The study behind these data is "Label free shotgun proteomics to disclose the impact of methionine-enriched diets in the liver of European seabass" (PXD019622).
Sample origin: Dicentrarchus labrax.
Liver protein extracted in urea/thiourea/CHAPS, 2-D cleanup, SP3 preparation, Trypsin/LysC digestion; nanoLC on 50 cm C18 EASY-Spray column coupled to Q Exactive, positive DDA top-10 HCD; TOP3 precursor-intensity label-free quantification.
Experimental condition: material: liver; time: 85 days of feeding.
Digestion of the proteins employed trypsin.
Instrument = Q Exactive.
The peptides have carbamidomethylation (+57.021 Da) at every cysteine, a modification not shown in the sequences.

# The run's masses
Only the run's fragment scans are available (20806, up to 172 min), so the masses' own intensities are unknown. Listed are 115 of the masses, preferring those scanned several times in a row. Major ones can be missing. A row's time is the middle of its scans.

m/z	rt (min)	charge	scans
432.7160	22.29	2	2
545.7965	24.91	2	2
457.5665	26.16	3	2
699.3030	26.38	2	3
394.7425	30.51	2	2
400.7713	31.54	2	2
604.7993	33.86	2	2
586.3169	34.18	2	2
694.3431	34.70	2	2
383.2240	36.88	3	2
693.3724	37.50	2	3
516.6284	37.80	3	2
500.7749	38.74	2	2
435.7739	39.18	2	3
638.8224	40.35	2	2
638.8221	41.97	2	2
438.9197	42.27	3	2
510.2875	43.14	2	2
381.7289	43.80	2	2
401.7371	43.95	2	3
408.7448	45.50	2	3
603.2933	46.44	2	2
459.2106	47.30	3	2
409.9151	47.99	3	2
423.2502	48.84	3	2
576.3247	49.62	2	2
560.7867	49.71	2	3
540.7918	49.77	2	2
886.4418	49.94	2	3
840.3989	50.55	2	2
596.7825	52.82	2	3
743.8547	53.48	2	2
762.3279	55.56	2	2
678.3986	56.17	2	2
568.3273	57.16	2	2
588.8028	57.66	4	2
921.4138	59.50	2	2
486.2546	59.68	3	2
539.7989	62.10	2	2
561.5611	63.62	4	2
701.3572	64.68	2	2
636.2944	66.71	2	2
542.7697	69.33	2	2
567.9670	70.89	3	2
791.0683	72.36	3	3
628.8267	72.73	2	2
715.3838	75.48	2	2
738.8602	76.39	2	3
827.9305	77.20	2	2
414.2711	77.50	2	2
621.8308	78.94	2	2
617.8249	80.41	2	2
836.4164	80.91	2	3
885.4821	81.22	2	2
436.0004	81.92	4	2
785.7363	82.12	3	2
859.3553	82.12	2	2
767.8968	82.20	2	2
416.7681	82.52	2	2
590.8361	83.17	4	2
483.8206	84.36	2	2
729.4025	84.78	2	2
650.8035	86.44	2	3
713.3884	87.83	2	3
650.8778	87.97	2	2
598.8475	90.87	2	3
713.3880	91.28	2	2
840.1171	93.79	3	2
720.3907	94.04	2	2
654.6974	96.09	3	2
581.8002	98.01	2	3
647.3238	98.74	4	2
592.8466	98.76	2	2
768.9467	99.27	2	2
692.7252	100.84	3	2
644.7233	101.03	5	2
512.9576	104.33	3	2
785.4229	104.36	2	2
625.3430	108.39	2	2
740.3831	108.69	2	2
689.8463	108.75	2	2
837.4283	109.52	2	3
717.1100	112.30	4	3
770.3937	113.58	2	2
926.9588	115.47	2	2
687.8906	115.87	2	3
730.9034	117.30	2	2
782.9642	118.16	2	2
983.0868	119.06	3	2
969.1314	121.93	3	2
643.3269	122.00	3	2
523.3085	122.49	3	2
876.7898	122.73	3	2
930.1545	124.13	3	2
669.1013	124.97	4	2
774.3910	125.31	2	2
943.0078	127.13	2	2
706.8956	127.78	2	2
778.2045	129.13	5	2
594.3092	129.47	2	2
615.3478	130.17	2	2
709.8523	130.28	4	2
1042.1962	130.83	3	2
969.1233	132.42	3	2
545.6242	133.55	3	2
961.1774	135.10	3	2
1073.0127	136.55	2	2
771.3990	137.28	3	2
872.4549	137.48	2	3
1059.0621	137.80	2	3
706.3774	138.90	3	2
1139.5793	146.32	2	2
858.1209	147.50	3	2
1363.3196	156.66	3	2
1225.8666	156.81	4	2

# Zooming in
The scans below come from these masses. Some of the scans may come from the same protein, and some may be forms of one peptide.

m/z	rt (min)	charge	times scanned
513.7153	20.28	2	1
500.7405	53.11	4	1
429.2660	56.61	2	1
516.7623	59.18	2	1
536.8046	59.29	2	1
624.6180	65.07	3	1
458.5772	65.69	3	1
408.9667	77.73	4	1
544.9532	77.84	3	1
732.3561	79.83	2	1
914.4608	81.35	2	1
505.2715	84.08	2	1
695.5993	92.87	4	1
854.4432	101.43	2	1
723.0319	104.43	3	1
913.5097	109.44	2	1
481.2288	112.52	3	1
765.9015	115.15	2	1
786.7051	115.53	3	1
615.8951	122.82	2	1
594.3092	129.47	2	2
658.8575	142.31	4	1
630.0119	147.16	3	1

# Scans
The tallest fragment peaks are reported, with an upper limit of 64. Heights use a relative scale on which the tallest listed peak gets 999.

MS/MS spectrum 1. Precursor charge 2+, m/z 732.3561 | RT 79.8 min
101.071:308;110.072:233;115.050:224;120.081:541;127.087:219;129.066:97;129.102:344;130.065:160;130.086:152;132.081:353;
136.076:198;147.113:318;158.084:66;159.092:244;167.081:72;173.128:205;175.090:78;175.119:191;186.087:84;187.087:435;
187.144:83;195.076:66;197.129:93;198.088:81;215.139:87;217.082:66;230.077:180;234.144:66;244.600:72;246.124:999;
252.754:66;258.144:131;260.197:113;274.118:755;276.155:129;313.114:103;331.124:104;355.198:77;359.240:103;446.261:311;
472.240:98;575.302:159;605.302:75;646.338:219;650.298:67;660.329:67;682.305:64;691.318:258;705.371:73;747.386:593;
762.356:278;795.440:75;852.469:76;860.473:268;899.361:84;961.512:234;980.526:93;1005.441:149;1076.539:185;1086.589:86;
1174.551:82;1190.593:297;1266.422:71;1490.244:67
Interpretation: SWNDTITAEGLEK [very strong, 99%]
Source protein: FACT complex subunit (A0A8C4DJA3)
Ion assignments:
246.124: a2
274.118: b2
747.386: y7
129.102: y1-H2O
147.113: y1
446.261: y4
1190.593: y11
860.473: y8
159.092: imm. W
961.512: y9
646.338: y6
1076.539: y10
230.077: internal-ND
575.302: y5
130.086: y1-NH3
258.144: y2-H2O
276.155: y2
331.124: internal-NDT
313.114: internal-NDT-H2O
197.129: internal-TI-H2O
215.139: internal-TI
187.144: internal-TI-CO
217.082: internal-DT

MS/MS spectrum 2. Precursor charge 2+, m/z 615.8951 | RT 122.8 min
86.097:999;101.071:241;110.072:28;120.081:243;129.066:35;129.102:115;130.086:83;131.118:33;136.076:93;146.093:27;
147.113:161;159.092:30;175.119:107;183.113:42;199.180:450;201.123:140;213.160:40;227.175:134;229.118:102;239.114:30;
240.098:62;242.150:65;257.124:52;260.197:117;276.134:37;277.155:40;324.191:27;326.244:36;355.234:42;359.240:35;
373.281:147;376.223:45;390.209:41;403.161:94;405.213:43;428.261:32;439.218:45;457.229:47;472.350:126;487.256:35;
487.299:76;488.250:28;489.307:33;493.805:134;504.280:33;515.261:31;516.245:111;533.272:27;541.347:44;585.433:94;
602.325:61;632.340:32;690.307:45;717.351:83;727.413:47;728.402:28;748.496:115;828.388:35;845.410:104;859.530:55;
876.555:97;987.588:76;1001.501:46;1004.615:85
Interpretation: LLQQYLVLLK [very strong, 99%]
Source protein: Peroxisomal membrane protein 2 (pxmp2, A0A8P4G534)
Ion assignments:
86.097: imm. L/I
199.180: a2
101.071: imm. Q
147.113: y1
373.281: y3
227.175: b2
472.350: y4
260.197: y2
748.496: y6
129.102: y1-H2O
876.555: y7
585.433: y5
136.076: imm. Y
1004.615: y8
130.086: y1-NH3
987.588: y8-NH3
242.150: internal-LQ
859.530: y7-NH3
257.124: internal-QQ
376.223: internal-YLV
405.213: internal-QYL
355.234: b3
277.155: internal-YL
213.160: internal-LV
326.244: internal-LVL
489.307: internal-YLVL
504.280: internal-QYLV
533.272: internal-LQQY

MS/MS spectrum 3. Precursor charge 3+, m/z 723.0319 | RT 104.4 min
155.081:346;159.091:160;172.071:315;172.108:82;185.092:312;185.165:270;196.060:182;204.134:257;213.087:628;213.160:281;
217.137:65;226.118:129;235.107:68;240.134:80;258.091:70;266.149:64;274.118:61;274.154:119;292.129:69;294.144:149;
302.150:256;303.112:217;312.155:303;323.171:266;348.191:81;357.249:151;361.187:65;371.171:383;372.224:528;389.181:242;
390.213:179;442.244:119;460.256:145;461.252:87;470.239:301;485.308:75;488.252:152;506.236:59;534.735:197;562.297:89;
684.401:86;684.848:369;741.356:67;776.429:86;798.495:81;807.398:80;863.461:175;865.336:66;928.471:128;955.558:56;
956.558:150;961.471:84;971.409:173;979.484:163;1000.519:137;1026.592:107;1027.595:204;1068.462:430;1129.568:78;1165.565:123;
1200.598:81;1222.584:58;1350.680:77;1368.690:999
Interpretation: DPVPGFSVPAAEHSTITAWGK [very strong, 99%]
Source protein: Nicotinamide phosphoribosyltransferase (nampt1, A0A8C4IQ39)
Ion assignments:
1368.690: y13
213.087: b2
684.848: y13²⁺
185.092: a2
312.155: b3
204.134: y2
302.150: internal-PGF
389.181: internal-PGFS
390.213: y3
863.461: y8
159.091: imm. W
488.252: internal-PGFSV
294.144: b3-H2O
1000.519: y9
928.471: y18²⁺
562.297: y5
461.252: y4
776.429: y7
1200.598: y11
240.134: internal-PAA
1129.568: y10
1350.680: y13-H2O
292.129: internal-GFS
274.118: internal-GFS-H2O
506.236: internal-PAAEH

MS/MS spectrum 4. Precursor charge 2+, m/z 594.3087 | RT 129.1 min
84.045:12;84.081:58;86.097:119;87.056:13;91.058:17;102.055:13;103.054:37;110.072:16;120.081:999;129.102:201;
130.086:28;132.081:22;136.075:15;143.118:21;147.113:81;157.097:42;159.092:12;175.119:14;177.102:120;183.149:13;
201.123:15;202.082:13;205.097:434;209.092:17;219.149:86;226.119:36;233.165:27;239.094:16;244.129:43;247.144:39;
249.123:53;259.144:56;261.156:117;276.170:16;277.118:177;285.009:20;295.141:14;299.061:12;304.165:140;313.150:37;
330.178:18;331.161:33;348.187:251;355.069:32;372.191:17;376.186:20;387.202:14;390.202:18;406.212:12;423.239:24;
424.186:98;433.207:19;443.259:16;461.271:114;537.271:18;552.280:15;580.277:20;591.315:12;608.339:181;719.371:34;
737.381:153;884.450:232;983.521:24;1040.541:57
Interpretation: FGVFEFLSNK [very strong, 99%]
Source protein: Uncharacterized protein (slc25a1b, A0A8P4GNK8)
Ion assignments:
120.081: imm. F
205.097: b2
348.187: y3
884.450: y7
129.102: y1-H2O
608.339: y5
277.118: internal-FE
737.381: y6
304.165: b3
177.102: a2
86.097: imm. L/I
261.156: y2
461.271: y4
424.186: internal-FEF
219.149: internal-VF-CO
147.113: y1
84.081: imm. K-NH3
1040.541: y9
249.123: internal-FE-CO
244.129: y2-NH3
157.097: internal-GV
247.144: internal-VF
719.371: y6-H2O
331.161: y3-NH3
130.086: y1-NH3
983.521: y8
580.277: b5
376.186: internal-VFE
433.207: internal-GVFE
390.202: internal-EFL
330.178: y3-H2O
537.271: internal-FEFL
372.191: internal-EFL-H2O
276.170: a3
443.259: y4-H2O
201.123: internal-LS
552.280: a5
87.056: imm. N
102.055: imm. E
202.082: internal-SN
591.315: y5-NH3
84.045: imm. E-H2O

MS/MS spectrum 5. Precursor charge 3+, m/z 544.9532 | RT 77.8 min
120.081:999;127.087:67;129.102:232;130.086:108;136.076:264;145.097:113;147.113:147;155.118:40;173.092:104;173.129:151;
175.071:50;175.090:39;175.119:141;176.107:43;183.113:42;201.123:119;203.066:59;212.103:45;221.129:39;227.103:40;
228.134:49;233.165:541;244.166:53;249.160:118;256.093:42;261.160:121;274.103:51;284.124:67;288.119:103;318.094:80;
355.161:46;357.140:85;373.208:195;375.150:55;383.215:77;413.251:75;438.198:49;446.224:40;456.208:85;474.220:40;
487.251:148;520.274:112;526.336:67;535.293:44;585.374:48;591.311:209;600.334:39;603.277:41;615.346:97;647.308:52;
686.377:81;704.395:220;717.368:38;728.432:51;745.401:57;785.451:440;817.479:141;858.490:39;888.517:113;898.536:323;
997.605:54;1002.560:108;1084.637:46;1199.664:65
Interpretation: LSSDDLNALIAHAHR [very strong, 99%]
Source protein: MICOS complex subunit MIC60 (immt, A0A8C4DWH4)
Ion assignments:
704.395: y6
591.311: y5
173.129: a2
817.479: y7
175.119: y1
201.123: b2
888.517: y8
520.274: y4
1002.560: y9
383.215: y3
183.113: b2-H2O

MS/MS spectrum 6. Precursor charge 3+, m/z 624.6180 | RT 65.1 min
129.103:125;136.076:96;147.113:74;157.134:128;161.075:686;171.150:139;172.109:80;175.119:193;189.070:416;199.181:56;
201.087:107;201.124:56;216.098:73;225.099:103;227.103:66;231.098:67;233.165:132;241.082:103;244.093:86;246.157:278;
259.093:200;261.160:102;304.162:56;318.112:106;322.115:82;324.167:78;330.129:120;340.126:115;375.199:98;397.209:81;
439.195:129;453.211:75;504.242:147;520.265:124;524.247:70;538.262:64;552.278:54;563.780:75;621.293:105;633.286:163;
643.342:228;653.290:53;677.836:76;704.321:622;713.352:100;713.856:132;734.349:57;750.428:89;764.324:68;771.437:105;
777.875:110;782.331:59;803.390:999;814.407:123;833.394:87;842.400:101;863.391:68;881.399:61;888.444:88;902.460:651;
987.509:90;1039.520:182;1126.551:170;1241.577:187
Interpretation: GMEEAIDSHVVAEEEAR [very strong, 99%]
Source protein: MICOS complex subunit MIC60 (immt, A0A8C4DWH4)
Ion assignments:
803.390: y7
161.075: a2
902.460: y8
704.321: y6
189.070: b2
246.157: y2
259.093: internal-EE
175.119: y1
1241.577: y11
1039.520: y9
1126.551: y10
633.286: y5
504.242: y4
713.856: y13²⁺ iso1
439.195: internal-DSHV
520.265: y9²⁺
330.129: internal-EEA
340.126: internal-DSH
777.875: y14²⁺
201.087: internal-EA
318.112: b3
621.293: y11²⁺
225.099: internal-SH
241.082: internal-EE-H2O
842.400: y15²⁺
713.352: y13²⁺
375.199: y3
833.394: y15-H2O²⁺
322.115: internal-DSH-H2O
324.167: internal-SHV
677.836: y12²⁺
563.780: y10²⁺
453.211: internal-IDSH
231.098: internal-EE-CO

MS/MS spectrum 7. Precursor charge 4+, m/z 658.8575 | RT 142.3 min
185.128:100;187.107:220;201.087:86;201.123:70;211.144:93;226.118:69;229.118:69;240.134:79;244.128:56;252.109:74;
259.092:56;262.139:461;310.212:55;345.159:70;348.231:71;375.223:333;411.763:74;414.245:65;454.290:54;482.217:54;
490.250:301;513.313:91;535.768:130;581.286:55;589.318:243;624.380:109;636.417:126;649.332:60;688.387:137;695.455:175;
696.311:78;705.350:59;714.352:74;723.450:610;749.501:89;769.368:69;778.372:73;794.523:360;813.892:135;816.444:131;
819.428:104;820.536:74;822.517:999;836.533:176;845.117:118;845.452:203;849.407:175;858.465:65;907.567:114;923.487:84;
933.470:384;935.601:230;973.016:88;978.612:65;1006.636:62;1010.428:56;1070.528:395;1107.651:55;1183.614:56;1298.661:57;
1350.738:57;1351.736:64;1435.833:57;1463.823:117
Interpretation: VSAVRPLVLAAEENLHNMVVDLDK [very strong, 99%]
Source protein: MICOS complex subunit MIC60 (immt, A0A8C4DWH4)
Ion assignments:
822.517: b8
723.450: b7
262.139: y2
1070.528: y9
933.470: y8
794.523: a8
375.223: y3
490.250: y4
589.318: y5
935.601: b9
187.107: b2
845.452: y23³⁺ iso1
695.455: a7
849.407: y15²⁺
688.387: y6
813.892: y14²⁺
535.768: y9²⁺
845.117: y23³⁺
819.428: y7
185.128: internal-LA
211.144: internal-PL
513.313: b5
973.016: b18²⁺
201.087: internal-AE
240.134: b3-H2O
252.109: internal-HN
411.763: b8²⁺
778.372: y13²⁺
201.123: internal-DL-CO
345.159: internal-NMV
769.368: y13-H2O²⁺
229.118: internal-DL
414.245: internal-SAVR
1006.636: b10
649.332: y11²⁺
244.128: y2-H2O
1183.614: y10
259.092: internal-EE
310.212: internal-PLV
482.217: internal-HNMV

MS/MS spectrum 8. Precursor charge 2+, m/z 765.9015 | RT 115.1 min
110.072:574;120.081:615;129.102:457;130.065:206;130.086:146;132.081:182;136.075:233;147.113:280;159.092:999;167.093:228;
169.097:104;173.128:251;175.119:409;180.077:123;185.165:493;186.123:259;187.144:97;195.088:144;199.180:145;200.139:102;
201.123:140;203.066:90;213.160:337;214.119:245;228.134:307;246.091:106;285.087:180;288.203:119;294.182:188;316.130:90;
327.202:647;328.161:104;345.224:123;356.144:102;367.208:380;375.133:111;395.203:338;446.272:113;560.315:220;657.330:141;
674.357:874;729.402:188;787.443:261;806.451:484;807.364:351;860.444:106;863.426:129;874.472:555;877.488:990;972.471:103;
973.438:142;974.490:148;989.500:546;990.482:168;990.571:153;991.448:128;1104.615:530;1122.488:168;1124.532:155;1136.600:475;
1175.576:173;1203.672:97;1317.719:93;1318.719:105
Interpretation: SLGHPEEIFNLFK [very strong, 99%]
Source protein: Squalene synthase (fdft1, A0A8C4F7X0)
Ion assignments:
120.081: imm. F
110.072: imm. H
1136.600: y9
129.102: y1-H2O
367.208: a4
395.203: b4
147.113: y1
173.128: a2
294.182: y2
1124.532: b10
130.086: y1-NH3
657.330: y11-NH3²⁺
201.123: b2
863.426: b8
Likely interfering peptide: VINVNIAGTFNVIR/2 at m/z 765.44, with y1 175.119, b2 213.160, y2 288.203, b3 327.202, y7 806.451, y8 877.488, y9 990.571, y10 1104.615, y12 1317.719

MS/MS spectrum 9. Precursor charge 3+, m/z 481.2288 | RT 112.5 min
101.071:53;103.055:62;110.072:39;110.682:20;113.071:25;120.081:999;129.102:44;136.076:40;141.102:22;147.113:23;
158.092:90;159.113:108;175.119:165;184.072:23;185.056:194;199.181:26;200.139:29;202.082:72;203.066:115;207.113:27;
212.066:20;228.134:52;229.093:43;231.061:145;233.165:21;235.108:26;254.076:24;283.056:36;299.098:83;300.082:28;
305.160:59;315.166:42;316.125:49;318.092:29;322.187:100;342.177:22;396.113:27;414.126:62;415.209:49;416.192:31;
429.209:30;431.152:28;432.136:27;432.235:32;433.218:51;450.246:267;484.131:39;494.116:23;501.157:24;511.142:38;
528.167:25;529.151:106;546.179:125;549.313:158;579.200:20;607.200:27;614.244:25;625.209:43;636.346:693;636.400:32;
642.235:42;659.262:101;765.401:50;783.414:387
Interpretation: DDSNNLFSVQFR [very strong, 99%]
Source protein: Presequence protease, mitochondrial (pitrm1, A0A8C4ICH9)
Ion assignments:
120.081: imm. F
636.346: y5
783.414: y6
450.246: y3
175.119: y1
549.313: y4
231.061: b2
546.179: b5
203.066: a2
529.151: b5-NH3
659.262: b6
322.187: y2
158.092: y1-NH3
202.082: internal-SN
414.126: b4-H2O
305.160: y2-NH3
101.071: imm. Q
228.134: internal-NL
433.218: y3-NH3
765.401: y6-H2O
316.125: internal-SNN
229.093: internal-NN
642.235: b6-NH3
315.166: internal-SVQ
432.235: y3-H2O
429.209: internal-SNNL
200.139: internal-NL-CO
318.092: b3
431.152: internal-DSNN
300.082: b3-H2O
207.113: internal-FS-CO
432.136: b4
235.108: internal-FS
528.167: b5-H2O
184.072: internal-SN-H2O
342.177: internal-NNL

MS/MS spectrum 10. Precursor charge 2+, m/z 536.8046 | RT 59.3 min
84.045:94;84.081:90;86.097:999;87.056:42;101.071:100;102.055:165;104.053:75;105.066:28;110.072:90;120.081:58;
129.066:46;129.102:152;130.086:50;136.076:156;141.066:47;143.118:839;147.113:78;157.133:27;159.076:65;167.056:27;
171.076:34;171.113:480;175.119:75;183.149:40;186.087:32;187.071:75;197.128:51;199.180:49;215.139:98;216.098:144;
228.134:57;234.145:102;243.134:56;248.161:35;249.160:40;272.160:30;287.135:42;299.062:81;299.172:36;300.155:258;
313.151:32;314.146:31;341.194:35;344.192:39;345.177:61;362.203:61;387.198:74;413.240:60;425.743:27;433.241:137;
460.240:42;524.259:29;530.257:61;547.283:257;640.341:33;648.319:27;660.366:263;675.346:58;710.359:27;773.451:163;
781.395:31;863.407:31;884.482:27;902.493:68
Interpretation: GLELLNAQSK [very strong, 99%]
Source protein: Presequence protease, mitochondrial (pitrm1, A0A8C4ICH9)
Ion assignments:
86.097: imm. L/I
143.118: a2
171.113: b2
660.366: y6
300.155: b3
547.283: y5
102.055: imm. E
773.451: y7
129.102: y1-H2O
216.098: internal-QS
433.241: y4
234.145: y2
101.071: imm. Q
215.139: internal-LE-CO
84.045: imm. E-H2O
84.081: imm. K-NH3
147.113: y1
902.493: y8
530.257: y5-NH3
362.203: y3
345.177: y3-NH3
413.240: b4
228.134: internal-LN
243.134: internal-LE
130.086: y1-NH3
87.056: imm. N
287.135: internal-AQS
344.192: y3-H2O
299.172: internal-LNA
186.087: internal-NA
314.146: internal-NAQ
272.160: a3
884.482: y8-H2O

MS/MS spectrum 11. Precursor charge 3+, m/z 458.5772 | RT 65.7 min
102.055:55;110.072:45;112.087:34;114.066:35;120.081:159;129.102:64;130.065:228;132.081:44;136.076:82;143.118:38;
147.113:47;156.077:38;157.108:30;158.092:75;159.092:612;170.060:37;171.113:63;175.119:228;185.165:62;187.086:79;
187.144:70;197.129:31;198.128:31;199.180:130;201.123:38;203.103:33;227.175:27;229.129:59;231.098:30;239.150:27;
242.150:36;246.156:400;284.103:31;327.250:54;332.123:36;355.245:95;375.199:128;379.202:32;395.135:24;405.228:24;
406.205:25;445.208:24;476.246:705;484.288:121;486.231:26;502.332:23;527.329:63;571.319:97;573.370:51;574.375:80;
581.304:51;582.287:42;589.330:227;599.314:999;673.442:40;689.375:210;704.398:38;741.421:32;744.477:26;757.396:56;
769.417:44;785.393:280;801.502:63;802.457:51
Interpretation: RVVEDWLTEAR [very strong, 99%]
Source protein: MICOS complex subunit MIC60 (immt, A0A8C4DWH4)
Ion assignments:
599.314: b5
476.246: y4
159.092: imm. W
246.156: y2
785.393: b6
175.119: y1
589.330: y5
120.081: b2-NH3²⁺
375.199: y3
484.288: b4
571.319: y5-H2O
355.245: b3
158.092: y1-NH3
229.129: y2-NH3
757.396: y6-H2O
102.055: imm. E
327.250: a3
581.304: b5-H2O
582.287: b5-NH3
112.087: imm. R-NH3
203.103: internal-TE-CO
379.202: y6-H2O²⁺
157.108: y1-H2O
231.098: internal-TE
239.150: b2-NH3

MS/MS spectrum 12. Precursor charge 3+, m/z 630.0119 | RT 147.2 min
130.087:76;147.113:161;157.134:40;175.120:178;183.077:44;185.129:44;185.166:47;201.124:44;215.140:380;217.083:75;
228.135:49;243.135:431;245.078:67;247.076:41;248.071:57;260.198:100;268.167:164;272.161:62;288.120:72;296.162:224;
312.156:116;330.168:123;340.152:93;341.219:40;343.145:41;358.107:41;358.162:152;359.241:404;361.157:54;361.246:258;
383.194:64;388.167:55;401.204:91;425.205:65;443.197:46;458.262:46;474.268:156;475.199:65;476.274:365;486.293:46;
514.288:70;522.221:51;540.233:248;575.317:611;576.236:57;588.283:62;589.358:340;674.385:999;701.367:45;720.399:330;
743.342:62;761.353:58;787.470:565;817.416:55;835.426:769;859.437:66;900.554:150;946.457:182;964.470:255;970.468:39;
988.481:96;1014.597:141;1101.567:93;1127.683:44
Interpretation: LESALSCLNLLVTDALR [very strong, 99%]
Source protein: Squalene synthase (fdft1, A0A8C4F7X0)
Ion assignments:
674.385: y6
575.317: y5
787.470: y7
243.135: b2
359.241: y3
215.140: a2
175.120: y1
474.268: y4
900.554: y8
1014.597: y9
330.168: b3
312.156: b3-H2O
988.481: b9
1101.567: b10
401.204: b4
217.083: internal-ES
288.120: internal-ESA
514.288: b5
475.199: internal-SCLN
383.194: b4-H2O
272.161: internal-SAL
743.342: b7-H2O
761.353: b7
248.071: internal-SC
388.167: internal-CLN
361.157: internal-LSC
228.135: internal-LN
486.293: a5
201.124: internal-LS
1127.683: y10
185.129: internal-AL
343.145: internal-LSC-H2O
157.134: internal-AL-CO
341.219: internal-LNL
970.468: b9-H2O

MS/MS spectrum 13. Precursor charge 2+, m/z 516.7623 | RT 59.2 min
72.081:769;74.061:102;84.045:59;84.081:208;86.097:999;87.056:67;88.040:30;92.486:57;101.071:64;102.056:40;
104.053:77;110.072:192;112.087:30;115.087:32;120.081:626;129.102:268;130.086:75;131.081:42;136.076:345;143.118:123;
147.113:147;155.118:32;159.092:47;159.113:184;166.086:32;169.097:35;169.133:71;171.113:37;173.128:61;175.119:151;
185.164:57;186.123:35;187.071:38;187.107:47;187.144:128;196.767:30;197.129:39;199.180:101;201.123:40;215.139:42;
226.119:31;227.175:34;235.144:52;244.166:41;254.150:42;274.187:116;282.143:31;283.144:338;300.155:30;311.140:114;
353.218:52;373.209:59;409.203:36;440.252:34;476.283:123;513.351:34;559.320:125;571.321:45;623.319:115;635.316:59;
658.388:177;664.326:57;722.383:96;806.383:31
Interpretation: FYVM[Oxidation]TSLR [strong, 95%]
Source protein: Uncharacterized protein (slc25a1b, A0A8P4GNK8)
Ion assignments:
86.097: imm. L/I
72.081: imm. V
120.081: imm. F
136.076: imm. Y
283.144: a2
658.388: y6-CH4SO
175.119: y1
559.320: y5-CH4SO
476.283: y4
623.319: y5
311.140: b2
74.061: imm. T
722.383: y6
104.053: imm. M
173.128: internal-SL-CO
201.123: internal-SL
112.087: imm. R-NH3

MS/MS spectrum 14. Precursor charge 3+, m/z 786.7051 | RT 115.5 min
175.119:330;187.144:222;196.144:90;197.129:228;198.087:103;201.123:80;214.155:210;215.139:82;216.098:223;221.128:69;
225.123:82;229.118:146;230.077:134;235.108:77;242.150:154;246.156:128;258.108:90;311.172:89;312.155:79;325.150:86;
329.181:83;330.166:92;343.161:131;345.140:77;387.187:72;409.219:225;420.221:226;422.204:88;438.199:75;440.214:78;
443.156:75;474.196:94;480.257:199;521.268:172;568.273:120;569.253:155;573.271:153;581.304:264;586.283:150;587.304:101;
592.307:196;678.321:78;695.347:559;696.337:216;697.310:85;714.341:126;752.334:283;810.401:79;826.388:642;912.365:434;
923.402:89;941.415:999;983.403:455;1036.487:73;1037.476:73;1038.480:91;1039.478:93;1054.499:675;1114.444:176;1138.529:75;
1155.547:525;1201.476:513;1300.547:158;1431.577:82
Interpretation: QLSQEQLDNFTLDMNTAYAR [very strong, 99%]
Source protein: MICOS complex subunit MIC60 (immt, A0A8C4DWH4)
Ion assignments:
941.415: y8
1054.499: y9
826.388: y7
695.347: y6
1155.547: y10
175.119: y1
581.304: y5
197.129: internal-TL-H2O
409.219: y3
216.098: internal-SQ
187.144: internal-TL-CO
696.337: b6-H2O
214.155: a2
480.257: y4
569.253: b5-NH3
242.150: b2
586.283: b5
229.118: internal-LD
230.077: internal-DN
343.161: internal-LDN
246.156: y2
714.341: b6
568.273: b5-H2O
198.087: internal-SQ-H2O
1039.478: b9-NH3
330.166: internal-TLD
1038.480: b9-H2O
258.108: internal-QE
311.172: b3-H2O
923.402: y8-H2O
697.310: b6-NH3
329.181: b3
225.123: b2-NH3
215.139: internal-TL
201.123: internal-LS
312.155: b3-NH3
810.401: b7-NH3
678.321: y6-NH3
440.214: b4-NH3
345.140: internal-SQE
235.108: internal-AY
1138.529: y10-NH3
1037.476: y9-NH3
1036.487: y9-H2O
Likely interfering peptide: SALDSLPSSAMVSMACCATGSTR/3 at m/z 787.35, with b4 387.187, y4 420.221, y5 521.268, b6 587.304, y6 592.307, y7 752.334, y8 912.365, y9 983.403, y10 1114.444, y11 1201.476, y12 1300.547, y13 1431.577

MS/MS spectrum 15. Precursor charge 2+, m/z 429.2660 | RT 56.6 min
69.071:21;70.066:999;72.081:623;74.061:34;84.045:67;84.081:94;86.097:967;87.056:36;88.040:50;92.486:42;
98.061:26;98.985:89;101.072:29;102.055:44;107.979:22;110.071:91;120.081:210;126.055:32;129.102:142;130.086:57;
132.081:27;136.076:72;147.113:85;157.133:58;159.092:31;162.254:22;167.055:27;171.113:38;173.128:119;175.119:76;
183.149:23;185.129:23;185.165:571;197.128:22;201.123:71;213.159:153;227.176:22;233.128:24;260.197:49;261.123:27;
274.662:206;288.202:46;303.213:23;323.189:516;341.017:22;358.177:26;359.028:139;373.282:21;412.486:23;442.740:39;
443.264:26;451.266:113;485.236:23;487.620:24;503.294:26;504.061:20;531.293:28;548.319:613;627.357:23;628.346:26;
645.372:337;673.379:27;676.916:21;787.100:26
Interpretation: VLPPYIR [very strong, 98%]
Source protein: Nicotinamide phosphoribosyltransferase (nampt1, A0A8C4IQ39)
Ion assignments:
70.066: imm. P
86.097: imm. L/I
72.081: imm. V
548.319: y4
185.165: a2
323.189: y5²⁺
645.372: y5
274.662: y4²⁺
213.159: b2
451.266: y3
175.119: y1
136.076: imm. Y
288.202: y2
531.293: y4-NH3
261.123: internal-PY
358.177: internal-PPY
628.346: y5-NH3
233.128: internal-PY-CO

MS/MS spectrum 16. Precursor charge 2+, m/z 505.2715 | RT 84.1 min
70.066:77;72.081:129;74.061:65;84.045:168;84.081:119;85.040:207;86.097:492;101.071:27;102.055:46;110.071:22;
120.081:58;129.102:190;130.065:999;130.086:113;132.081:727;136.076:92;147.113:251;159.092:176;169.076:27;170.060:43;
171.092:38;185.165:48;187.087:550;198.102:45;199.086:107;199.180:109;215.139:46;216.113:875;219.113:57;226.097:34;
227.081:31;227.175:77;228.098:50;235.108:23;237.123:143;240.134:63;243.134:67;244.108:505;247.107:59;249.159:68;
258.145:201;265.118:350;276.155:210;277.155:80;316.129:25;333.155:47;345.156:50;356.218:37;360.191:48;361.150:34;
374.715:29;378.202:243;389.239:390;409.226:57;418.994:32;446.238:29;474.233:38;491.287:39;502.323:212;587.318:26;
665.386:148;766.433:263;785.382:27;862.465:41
Interpretation: GWTYILEK [very strong, 99%]
Source protein: Nicotinamide phosphoribosyltransferase (nampt1, A0A8C4IQ39)
Ion assignments:
216.113: a2
244.108: b2
86.097: imm. L/I
389.239: y3
265.118: internal-TY
766.433: y6
147.113: y1
378.202: internal-TYI
502.323: y4
276.155: y2
258.145: y2-H2O
129.102: y1-H2O
159.092: imm. W
84.045: imm. E-H2O
665.386: y5
237.123: internal-TY-CO
84.081: imm. K-NH3
130.086: y1-NH3
199.180: internal-IL-CO
136.076: imm. Y
277.155: internal-YI
227.175: internal-IL
249.159: internal-YI-CO
243.134: internal-LE
74.061: imm. T
247.107: internal-TY-H2O
345.156: b3
360.191: internal-TYI-H2O
215.139: internal-LE-CO
102.055: imm. E
491.287: internal-TYIL
356.218: internal-ILE
226.097: b2-H2O
374.715: y6-H2O²⁺

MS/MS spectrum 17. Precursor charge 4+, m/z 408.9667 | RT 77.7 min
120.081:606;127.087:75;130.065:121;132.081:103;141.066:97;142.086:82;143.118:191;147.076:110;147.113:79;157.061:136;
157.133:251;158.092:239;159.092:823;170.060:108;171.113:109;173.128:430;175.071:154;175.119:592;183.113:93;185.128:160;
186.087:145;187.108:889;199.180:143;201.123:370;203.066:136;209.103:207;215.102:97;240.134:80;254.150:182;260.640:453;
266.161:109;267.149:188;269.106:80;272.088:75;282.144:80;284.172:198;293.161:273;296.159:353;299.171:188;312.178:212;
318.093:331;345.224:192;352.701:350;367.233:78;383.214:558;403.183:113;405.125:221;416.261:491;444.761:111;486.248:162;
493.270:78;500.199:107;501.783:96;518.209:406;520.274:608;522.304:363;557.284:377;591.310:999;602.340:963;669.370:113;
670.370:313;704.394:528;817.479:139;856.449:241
The same neutral mass as scan 5, in a different charge state and at about the same time. Shared peaks include scan 5's b2, y1, y3, y4, y5, y6 and y7.
Interpretation: LSSDDLNALIAHAHR [very strong, 99%]
Source protein: MICOS complex subunit MIC60 (immt, A0A8C4DWH4)
Ion assignments:
591.310: y5
520.274: y4
175.119: y1
383.214: y3
704.394: y6
260.640: y4²⁺
173.128: a2
518.209: b5
201.123: b2
296.159: y5²⁺
352.701: y6²⁺
318.093: internal-SDD
157.133: internal-AL-CO
158.092: y1-NH3
405.125: internal-SSDD
312.178: y2
209.103: internal-AH
299.171: internal-LNA
185.128: internal-AL
175.071: internal-SS
186.087: internal-NA
817.479: y7
157.061: internal-SS-H2O
203.066: internal-SD
403.183: b4
444.761: y8²⁺
147.076: internal-SS-CO
500.199: b5-H2O
501.783: y9²⁺
183.113: b2-H2O
493.270: y9-NH3²⁺

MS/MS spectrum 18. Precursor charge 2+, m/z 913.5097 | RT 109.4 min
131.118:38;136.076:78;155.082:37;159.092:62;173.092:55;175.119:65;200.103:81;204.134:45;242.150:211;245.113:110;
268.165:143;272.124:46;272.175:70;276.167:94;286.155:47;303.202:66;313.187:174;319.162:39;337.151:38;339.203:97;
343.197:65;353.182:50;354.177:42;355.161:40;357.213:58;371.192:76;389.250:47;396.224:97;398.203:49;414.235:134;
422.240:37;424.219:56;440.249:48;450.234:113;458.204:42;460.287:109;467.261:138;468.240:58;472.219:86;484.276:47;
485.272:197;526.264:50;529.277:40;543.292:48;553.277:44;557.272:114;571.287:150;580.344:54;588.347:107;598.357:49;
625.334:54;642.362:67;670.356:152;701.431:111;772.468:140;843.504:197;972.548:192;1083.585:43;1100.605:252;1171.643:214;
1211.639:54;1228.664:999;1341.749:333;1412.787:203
Interpretation: ATLQAIGAQEAALQAITR [very strong, 99%]
Source protein: MICOS complex subunit MIC60 (immt, A0A8C4DWH4)
Ion assignments:
1228.664: y12
1341.749: y13
1100.605: y10
1171.643: y11
242.150: internal-LQ
1412.787: y14
843.504: y8
485.272: b5
972.548: y9
313.187: internal-LQA
268.165: b3-H2O
772.468: y7
467.261: b5-H2O
414.235: b4
701.431: y6
460.287: y4
588.347: y5
396.224: b4-H2O
276.167: y2
200.103: internal-QA
343.197: internal-TLQ
175.119: y1
173.092: b2
580.344: b6-H2O
1211.639: y12-NH3
598.357: b6
389.250: y3
272.124: internal-EAA
1083.585: y10-NH3
155.082: b2-H2O

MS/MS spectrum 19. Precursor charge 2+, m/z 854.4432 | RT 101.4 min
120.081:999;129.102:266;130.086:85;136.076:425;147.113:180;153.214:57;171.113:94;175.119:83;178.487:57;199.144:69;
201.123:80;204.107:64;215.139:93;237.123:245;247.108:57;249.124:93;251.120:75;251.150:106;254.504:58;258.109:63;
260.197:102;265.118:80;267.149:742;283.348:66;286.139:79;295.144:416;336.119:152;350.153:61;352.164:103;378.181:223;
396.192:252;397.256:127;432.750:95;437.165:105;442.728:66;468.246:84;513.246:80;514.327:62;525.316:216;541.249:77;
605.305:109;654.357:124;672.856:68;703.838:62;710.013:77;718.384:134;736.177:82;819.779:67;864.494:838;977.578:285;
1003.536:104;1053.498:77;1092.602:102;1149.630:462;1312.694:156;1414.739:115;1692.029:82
Interpretation: FFTYGDLPLEQHLK [very strong, 99%]
Source protein: Presequence protease, mitochondrial (pitrm1, A0A8C4ICH9)
Ion assignments:
120.081: imm. F
864.494: y7
267.149: a2
1149.630: y10
136.076: imm. Y
295.144: b2
977.578: y8
129.102: y1-H2O
396.192: b3
237.123: internal-TY-CO
378.181: b3-H2O
525.316: y4
147.113: y1
1312.694: y11
336.119: internal-YGD
718.384: internal-PLEQHL
397.256: y3
654.357: y5
605.305: internal-PLEQH
251.150: internal-HL
437.165: internal-TYGD
260.197: y2
1092.602: y9
432.750: y7²⁺
249.124: internal-FT
130.086: y1-NH3
468.246: internal-PLEQ
265.118: internal-TY
286.139: internal-GDL
541.249: b4-H2O
258.109: internal-EQ
247.108: internal-TY-H2O

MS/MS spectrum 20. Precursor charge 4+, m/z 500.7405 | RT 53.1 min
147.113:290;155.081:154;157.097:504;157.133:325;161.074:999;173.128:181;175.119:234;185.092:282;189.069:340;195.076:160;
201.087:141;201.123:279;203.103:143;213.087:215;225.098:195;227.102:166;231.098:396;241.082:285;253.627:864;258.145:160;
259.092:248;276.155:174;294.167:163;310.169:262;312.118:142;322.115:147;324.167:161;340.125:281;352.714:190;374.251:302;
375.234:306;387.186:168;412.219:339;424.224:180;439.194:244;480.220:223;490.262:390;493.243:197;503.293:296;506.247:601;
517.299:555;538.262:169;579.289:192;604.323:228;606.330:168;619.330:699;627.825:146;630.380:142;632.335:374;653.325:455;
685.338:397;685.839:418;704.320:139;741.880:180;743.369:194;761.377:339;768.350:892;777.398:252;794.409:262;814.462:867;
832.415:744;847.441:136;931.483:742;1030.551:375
Compared with scan 6, this peptide measures about 128.10 Da heavier. Shared peaks include scan 6's b2. Shifted by that mass: that scan's y2 to 374.251 (y3 here), y3 to 503.293 (y4 here), y4 to 632.335 (y5 here), y5 to 761.377 (y6 here), y6 to 832.415 (y7 here).
Interpretation: GMEEAIDSHVVAEEEARK [very strong, 99%]
Source protein: MICOS complex subunit MIC60 (immt, A0A8C4DWH4)
Ion assignments:
161.074: a2
832.415: y7
931.483: y8
685.839: y12²⁺ iso1
685.338: y12²⁺
1030.551: y9
632.335: y5
189.069: b2
761.377: y6
374.251: y3
503.293: y4
147.113: y1
340.125: internal-DSH
777.398: y14²⁺
439.194: internal-DSHV
743.369: y6-H2O
741.880: y13²⁺
387.186: internal-AIDS
324.167: internal-SHV
322.115: internal-DSH-H2O
627.825: y11²⁺

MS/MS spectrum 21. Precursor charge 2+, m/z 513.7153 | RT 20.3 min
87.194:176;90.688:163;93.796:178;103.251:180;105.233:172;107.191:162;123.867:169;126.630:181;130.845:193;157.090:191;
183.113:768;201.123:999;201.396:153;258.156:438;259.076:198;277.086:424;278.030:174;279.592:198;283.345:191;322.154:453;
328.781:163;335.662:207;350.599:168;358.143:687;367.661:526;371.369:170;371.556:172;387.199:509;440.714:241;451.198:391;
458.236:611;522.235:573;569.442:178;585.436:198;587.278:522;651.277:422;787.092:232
Interpretation: EVM[Oxidation]EAEM[Oxidation]R [strong, 95%]
Source protein: MICOS complex subunit MIC60 (immt, A0A8C4DWH4)
Ion assignments:
201.123: a2
358.143: b3-H2O
458.236: y4-CH4SO
522.235: y4
587.278: y5-CH4SO
387.199: y3-CH4SO
322.154: y2
258.156: y2-CH4SO
651.277: y5
451.198: y3

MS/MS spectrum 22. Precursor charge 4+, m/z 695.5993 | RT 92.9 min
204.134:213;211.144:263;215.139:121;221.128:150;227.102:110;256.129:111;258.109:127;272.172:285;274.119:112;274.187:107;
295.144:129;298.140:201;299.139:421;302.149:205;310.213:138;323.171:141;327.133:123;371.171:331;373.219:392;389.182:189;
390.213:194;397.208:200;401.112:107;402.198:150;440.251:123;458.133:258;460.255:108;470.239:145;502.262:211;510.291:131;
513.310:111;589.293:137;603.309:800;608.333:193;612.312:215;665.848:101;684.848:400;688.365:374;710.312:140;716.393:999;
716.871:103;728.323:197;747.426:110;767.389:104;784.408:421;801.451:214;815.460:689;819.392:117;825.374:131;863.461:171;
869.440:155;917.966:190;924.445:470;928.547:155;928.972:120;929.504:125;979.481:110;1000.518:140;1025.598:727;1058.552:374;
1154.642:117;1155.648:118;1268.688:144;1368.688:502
Against scan 3, this peptide measures about 612.29 Da heavier. Recurring here: that scan's y2, y3, y8, y9, y13 and y13²⁺. Moved by the same mass: that scan's b2 to 825.374 (b7 here), b3 to 924.445 (b8 here).
Interpretation: YYGTKDPVPGFSVPAAEHSTITAWGK [strong, 90%]
Source protein: Nicotinamide phosphoribosyltransferase (nampt1, A0A8C4IQ39)
Ion assignments:
1368.688: y13
924.445: b8
299.139: a2
684.848: y13²⁺
204.134: y2
302.149: internal-PGF
728.323: b6
390.213: y3
389.182: internal-PGFS
863.461: y8
402.198: internal-GTKD
1000.518: y9
710.312: b6-H2O
825.374: b7
327.133: b2
440.251: internal-KDPV

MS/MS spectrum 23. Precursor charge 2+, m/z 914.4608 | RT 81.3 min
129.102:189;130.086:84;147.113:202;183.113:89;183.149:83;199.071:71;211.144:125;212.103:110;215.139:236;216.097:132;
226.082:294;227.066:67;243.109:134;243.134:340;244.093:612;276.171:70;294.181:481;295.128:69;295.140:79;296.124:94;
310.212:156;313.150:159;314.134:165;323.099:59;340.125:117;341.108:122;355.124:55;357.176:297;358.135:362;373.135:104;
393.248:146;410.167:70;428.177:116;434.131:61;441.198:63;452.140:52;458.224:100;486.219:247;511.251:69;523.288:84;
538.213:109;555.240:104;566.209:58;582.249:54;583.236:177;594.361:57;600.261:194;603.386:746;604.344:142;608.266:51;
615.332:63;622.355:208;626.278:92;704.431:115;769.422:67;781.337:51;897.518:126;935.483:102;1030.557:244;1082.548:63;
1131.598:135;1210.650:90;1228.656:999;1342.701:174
Interpretation: LENENPTDPNTPLVFK [very strong, 99%]
Source protein: Presequence protease, mitochondrial (pitrm1, A0A8C4ICH9)
Ion assignments:
1228.656: y11
603.386: y5
244.093: internal-EN
294.181: y2
358.135: internal-NEN
243.134: b2
357.176: b3
226.082: internal-EN-H2O
486.219: b4
1030.557: y9
215.139: a2
622.355: internal-PNTPLV
147.113: y1
600.261: b5
129.102: y1-H2O
583.236: b5-NH3
1342.701: y12
314.134: internal-PTD
313.150: internal-NPT
310.212: internal-PLV
393.248: y3
1131.598: y10
216.097: internal-NT
897.518: y8-H2O
211.144: internal-PL
340.125: internal-NEN-H2O
428.177: internal-NPTD
704.431: y6
212.103: internal-NP
373.135: internal-ENE
458.224: a4
296.124: internal-PTD-H2O
626.278: internal-PTDPNT
1210.650: y11-H2O
130.086: y1-NH3
523.288: internal-PNTPL
183.149: internal-PL-CO
295.140: internal-NPT-H2O
276.171: y2-H2O
355.124: internal-ENE-H2O
582.249: b5-H2O
781.337: b7-NH3

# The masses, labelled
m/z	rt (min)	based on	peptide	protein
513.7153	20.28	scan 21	EVM[Oxidation]EAEM[Oxidation]R	immt
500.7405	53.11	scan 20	GMEEAIDSHVVAEEEARK	immt
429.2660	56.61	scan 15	VLPPYIR	nampt1
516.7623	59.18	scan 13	FYVM[Oxidation]TSLR	slc25a1b
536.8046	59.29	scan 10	GLELLNAQSK	pitrm1
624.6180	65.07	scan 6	GMEEAIDSHVVAEEEAR	immt
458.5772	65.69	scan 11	RVVEDWLTEAR	immt
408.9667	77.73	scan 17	LSSDDLNALIAHAHR	immt
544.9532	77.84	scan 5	LSSDDLNALIAHAHR	immt
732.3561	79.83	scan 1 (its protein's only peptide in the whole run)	SWNDTITAEGLEK	FACT complex subunit (A0A8C4DJA3) (rests on one peptide)
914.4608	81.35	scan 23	LENENPTDPNTPLVFK	pitrm1
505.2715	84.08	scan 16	GWTYILEK	nampt1
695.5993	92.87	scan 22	YYGTKDPVPGFSVPAAEHSTITAWGK	nampt1
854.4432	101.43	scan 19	FFTYGDLPLEQHLK	pitrm1
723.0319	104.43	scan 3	DPVPGFSVPAAEHSTITAWGK	nampt1
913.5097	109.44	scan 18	ATLQAIGAQEAALQAITR	immt
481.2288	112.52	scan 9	DDSNNLFSVQFR	pitrm1
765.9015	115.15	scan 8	SLGHPEEIFNLFK	fdft1
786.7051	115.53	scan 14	QLSQEQLDNFTLDMNTAYAR	immt
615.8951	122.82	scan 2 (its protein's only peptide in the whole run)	LLQQYLVLLK	pxmp2 (rests on one peptide)
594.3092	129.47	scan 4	FGVFEFLSNK	slc25a1b
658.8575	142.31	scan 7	VSAVRPLVLAAEENLHNMVVDLDK	immt
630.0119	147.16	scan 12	LESALSCLNLLVTDALR	fdft1

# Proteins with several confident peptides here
- Scans 3, 15, 16 and 22: 4 peptides of Nicotinamide phosphoribosyltransferase (nampt1, A0A8C4IQ39). These scans cover residues 99-106, 229-254 and 342-348 of its 491 residues.
- Scans 4 and 13: 2 peptides of Uncharacterized protein (slc25a1b, A0A8P4GNK8). These scans cover residues 134-143 and 231-238 of its 343 residues.
- Scans 5, 6, 7, 11, 14, 17, 18, 20 and 21: 8 peptides of MICOS complex subunit MIC60 (immt, A0A8C4DWH4). These scans cover residues 252-269, 334-357, 408-422, 485-492, 538-557, 560-577 and 731-741 of its 768 residues.
- Scans 8 and 12: 2 peptides of Squalene synthase (fdft1, A0A8C4F7X0). These scans cover residues 6-18 and 252-268 of its 422 residues.
- Scans 9, 10, 19 and 23: 4 peptides of Presequence protease, mitochondrial (pitrm1, A0A8C4ICH9). These scans cover residues 80-91, 182-197, 263-276 and 539-548 of its 1025 residues.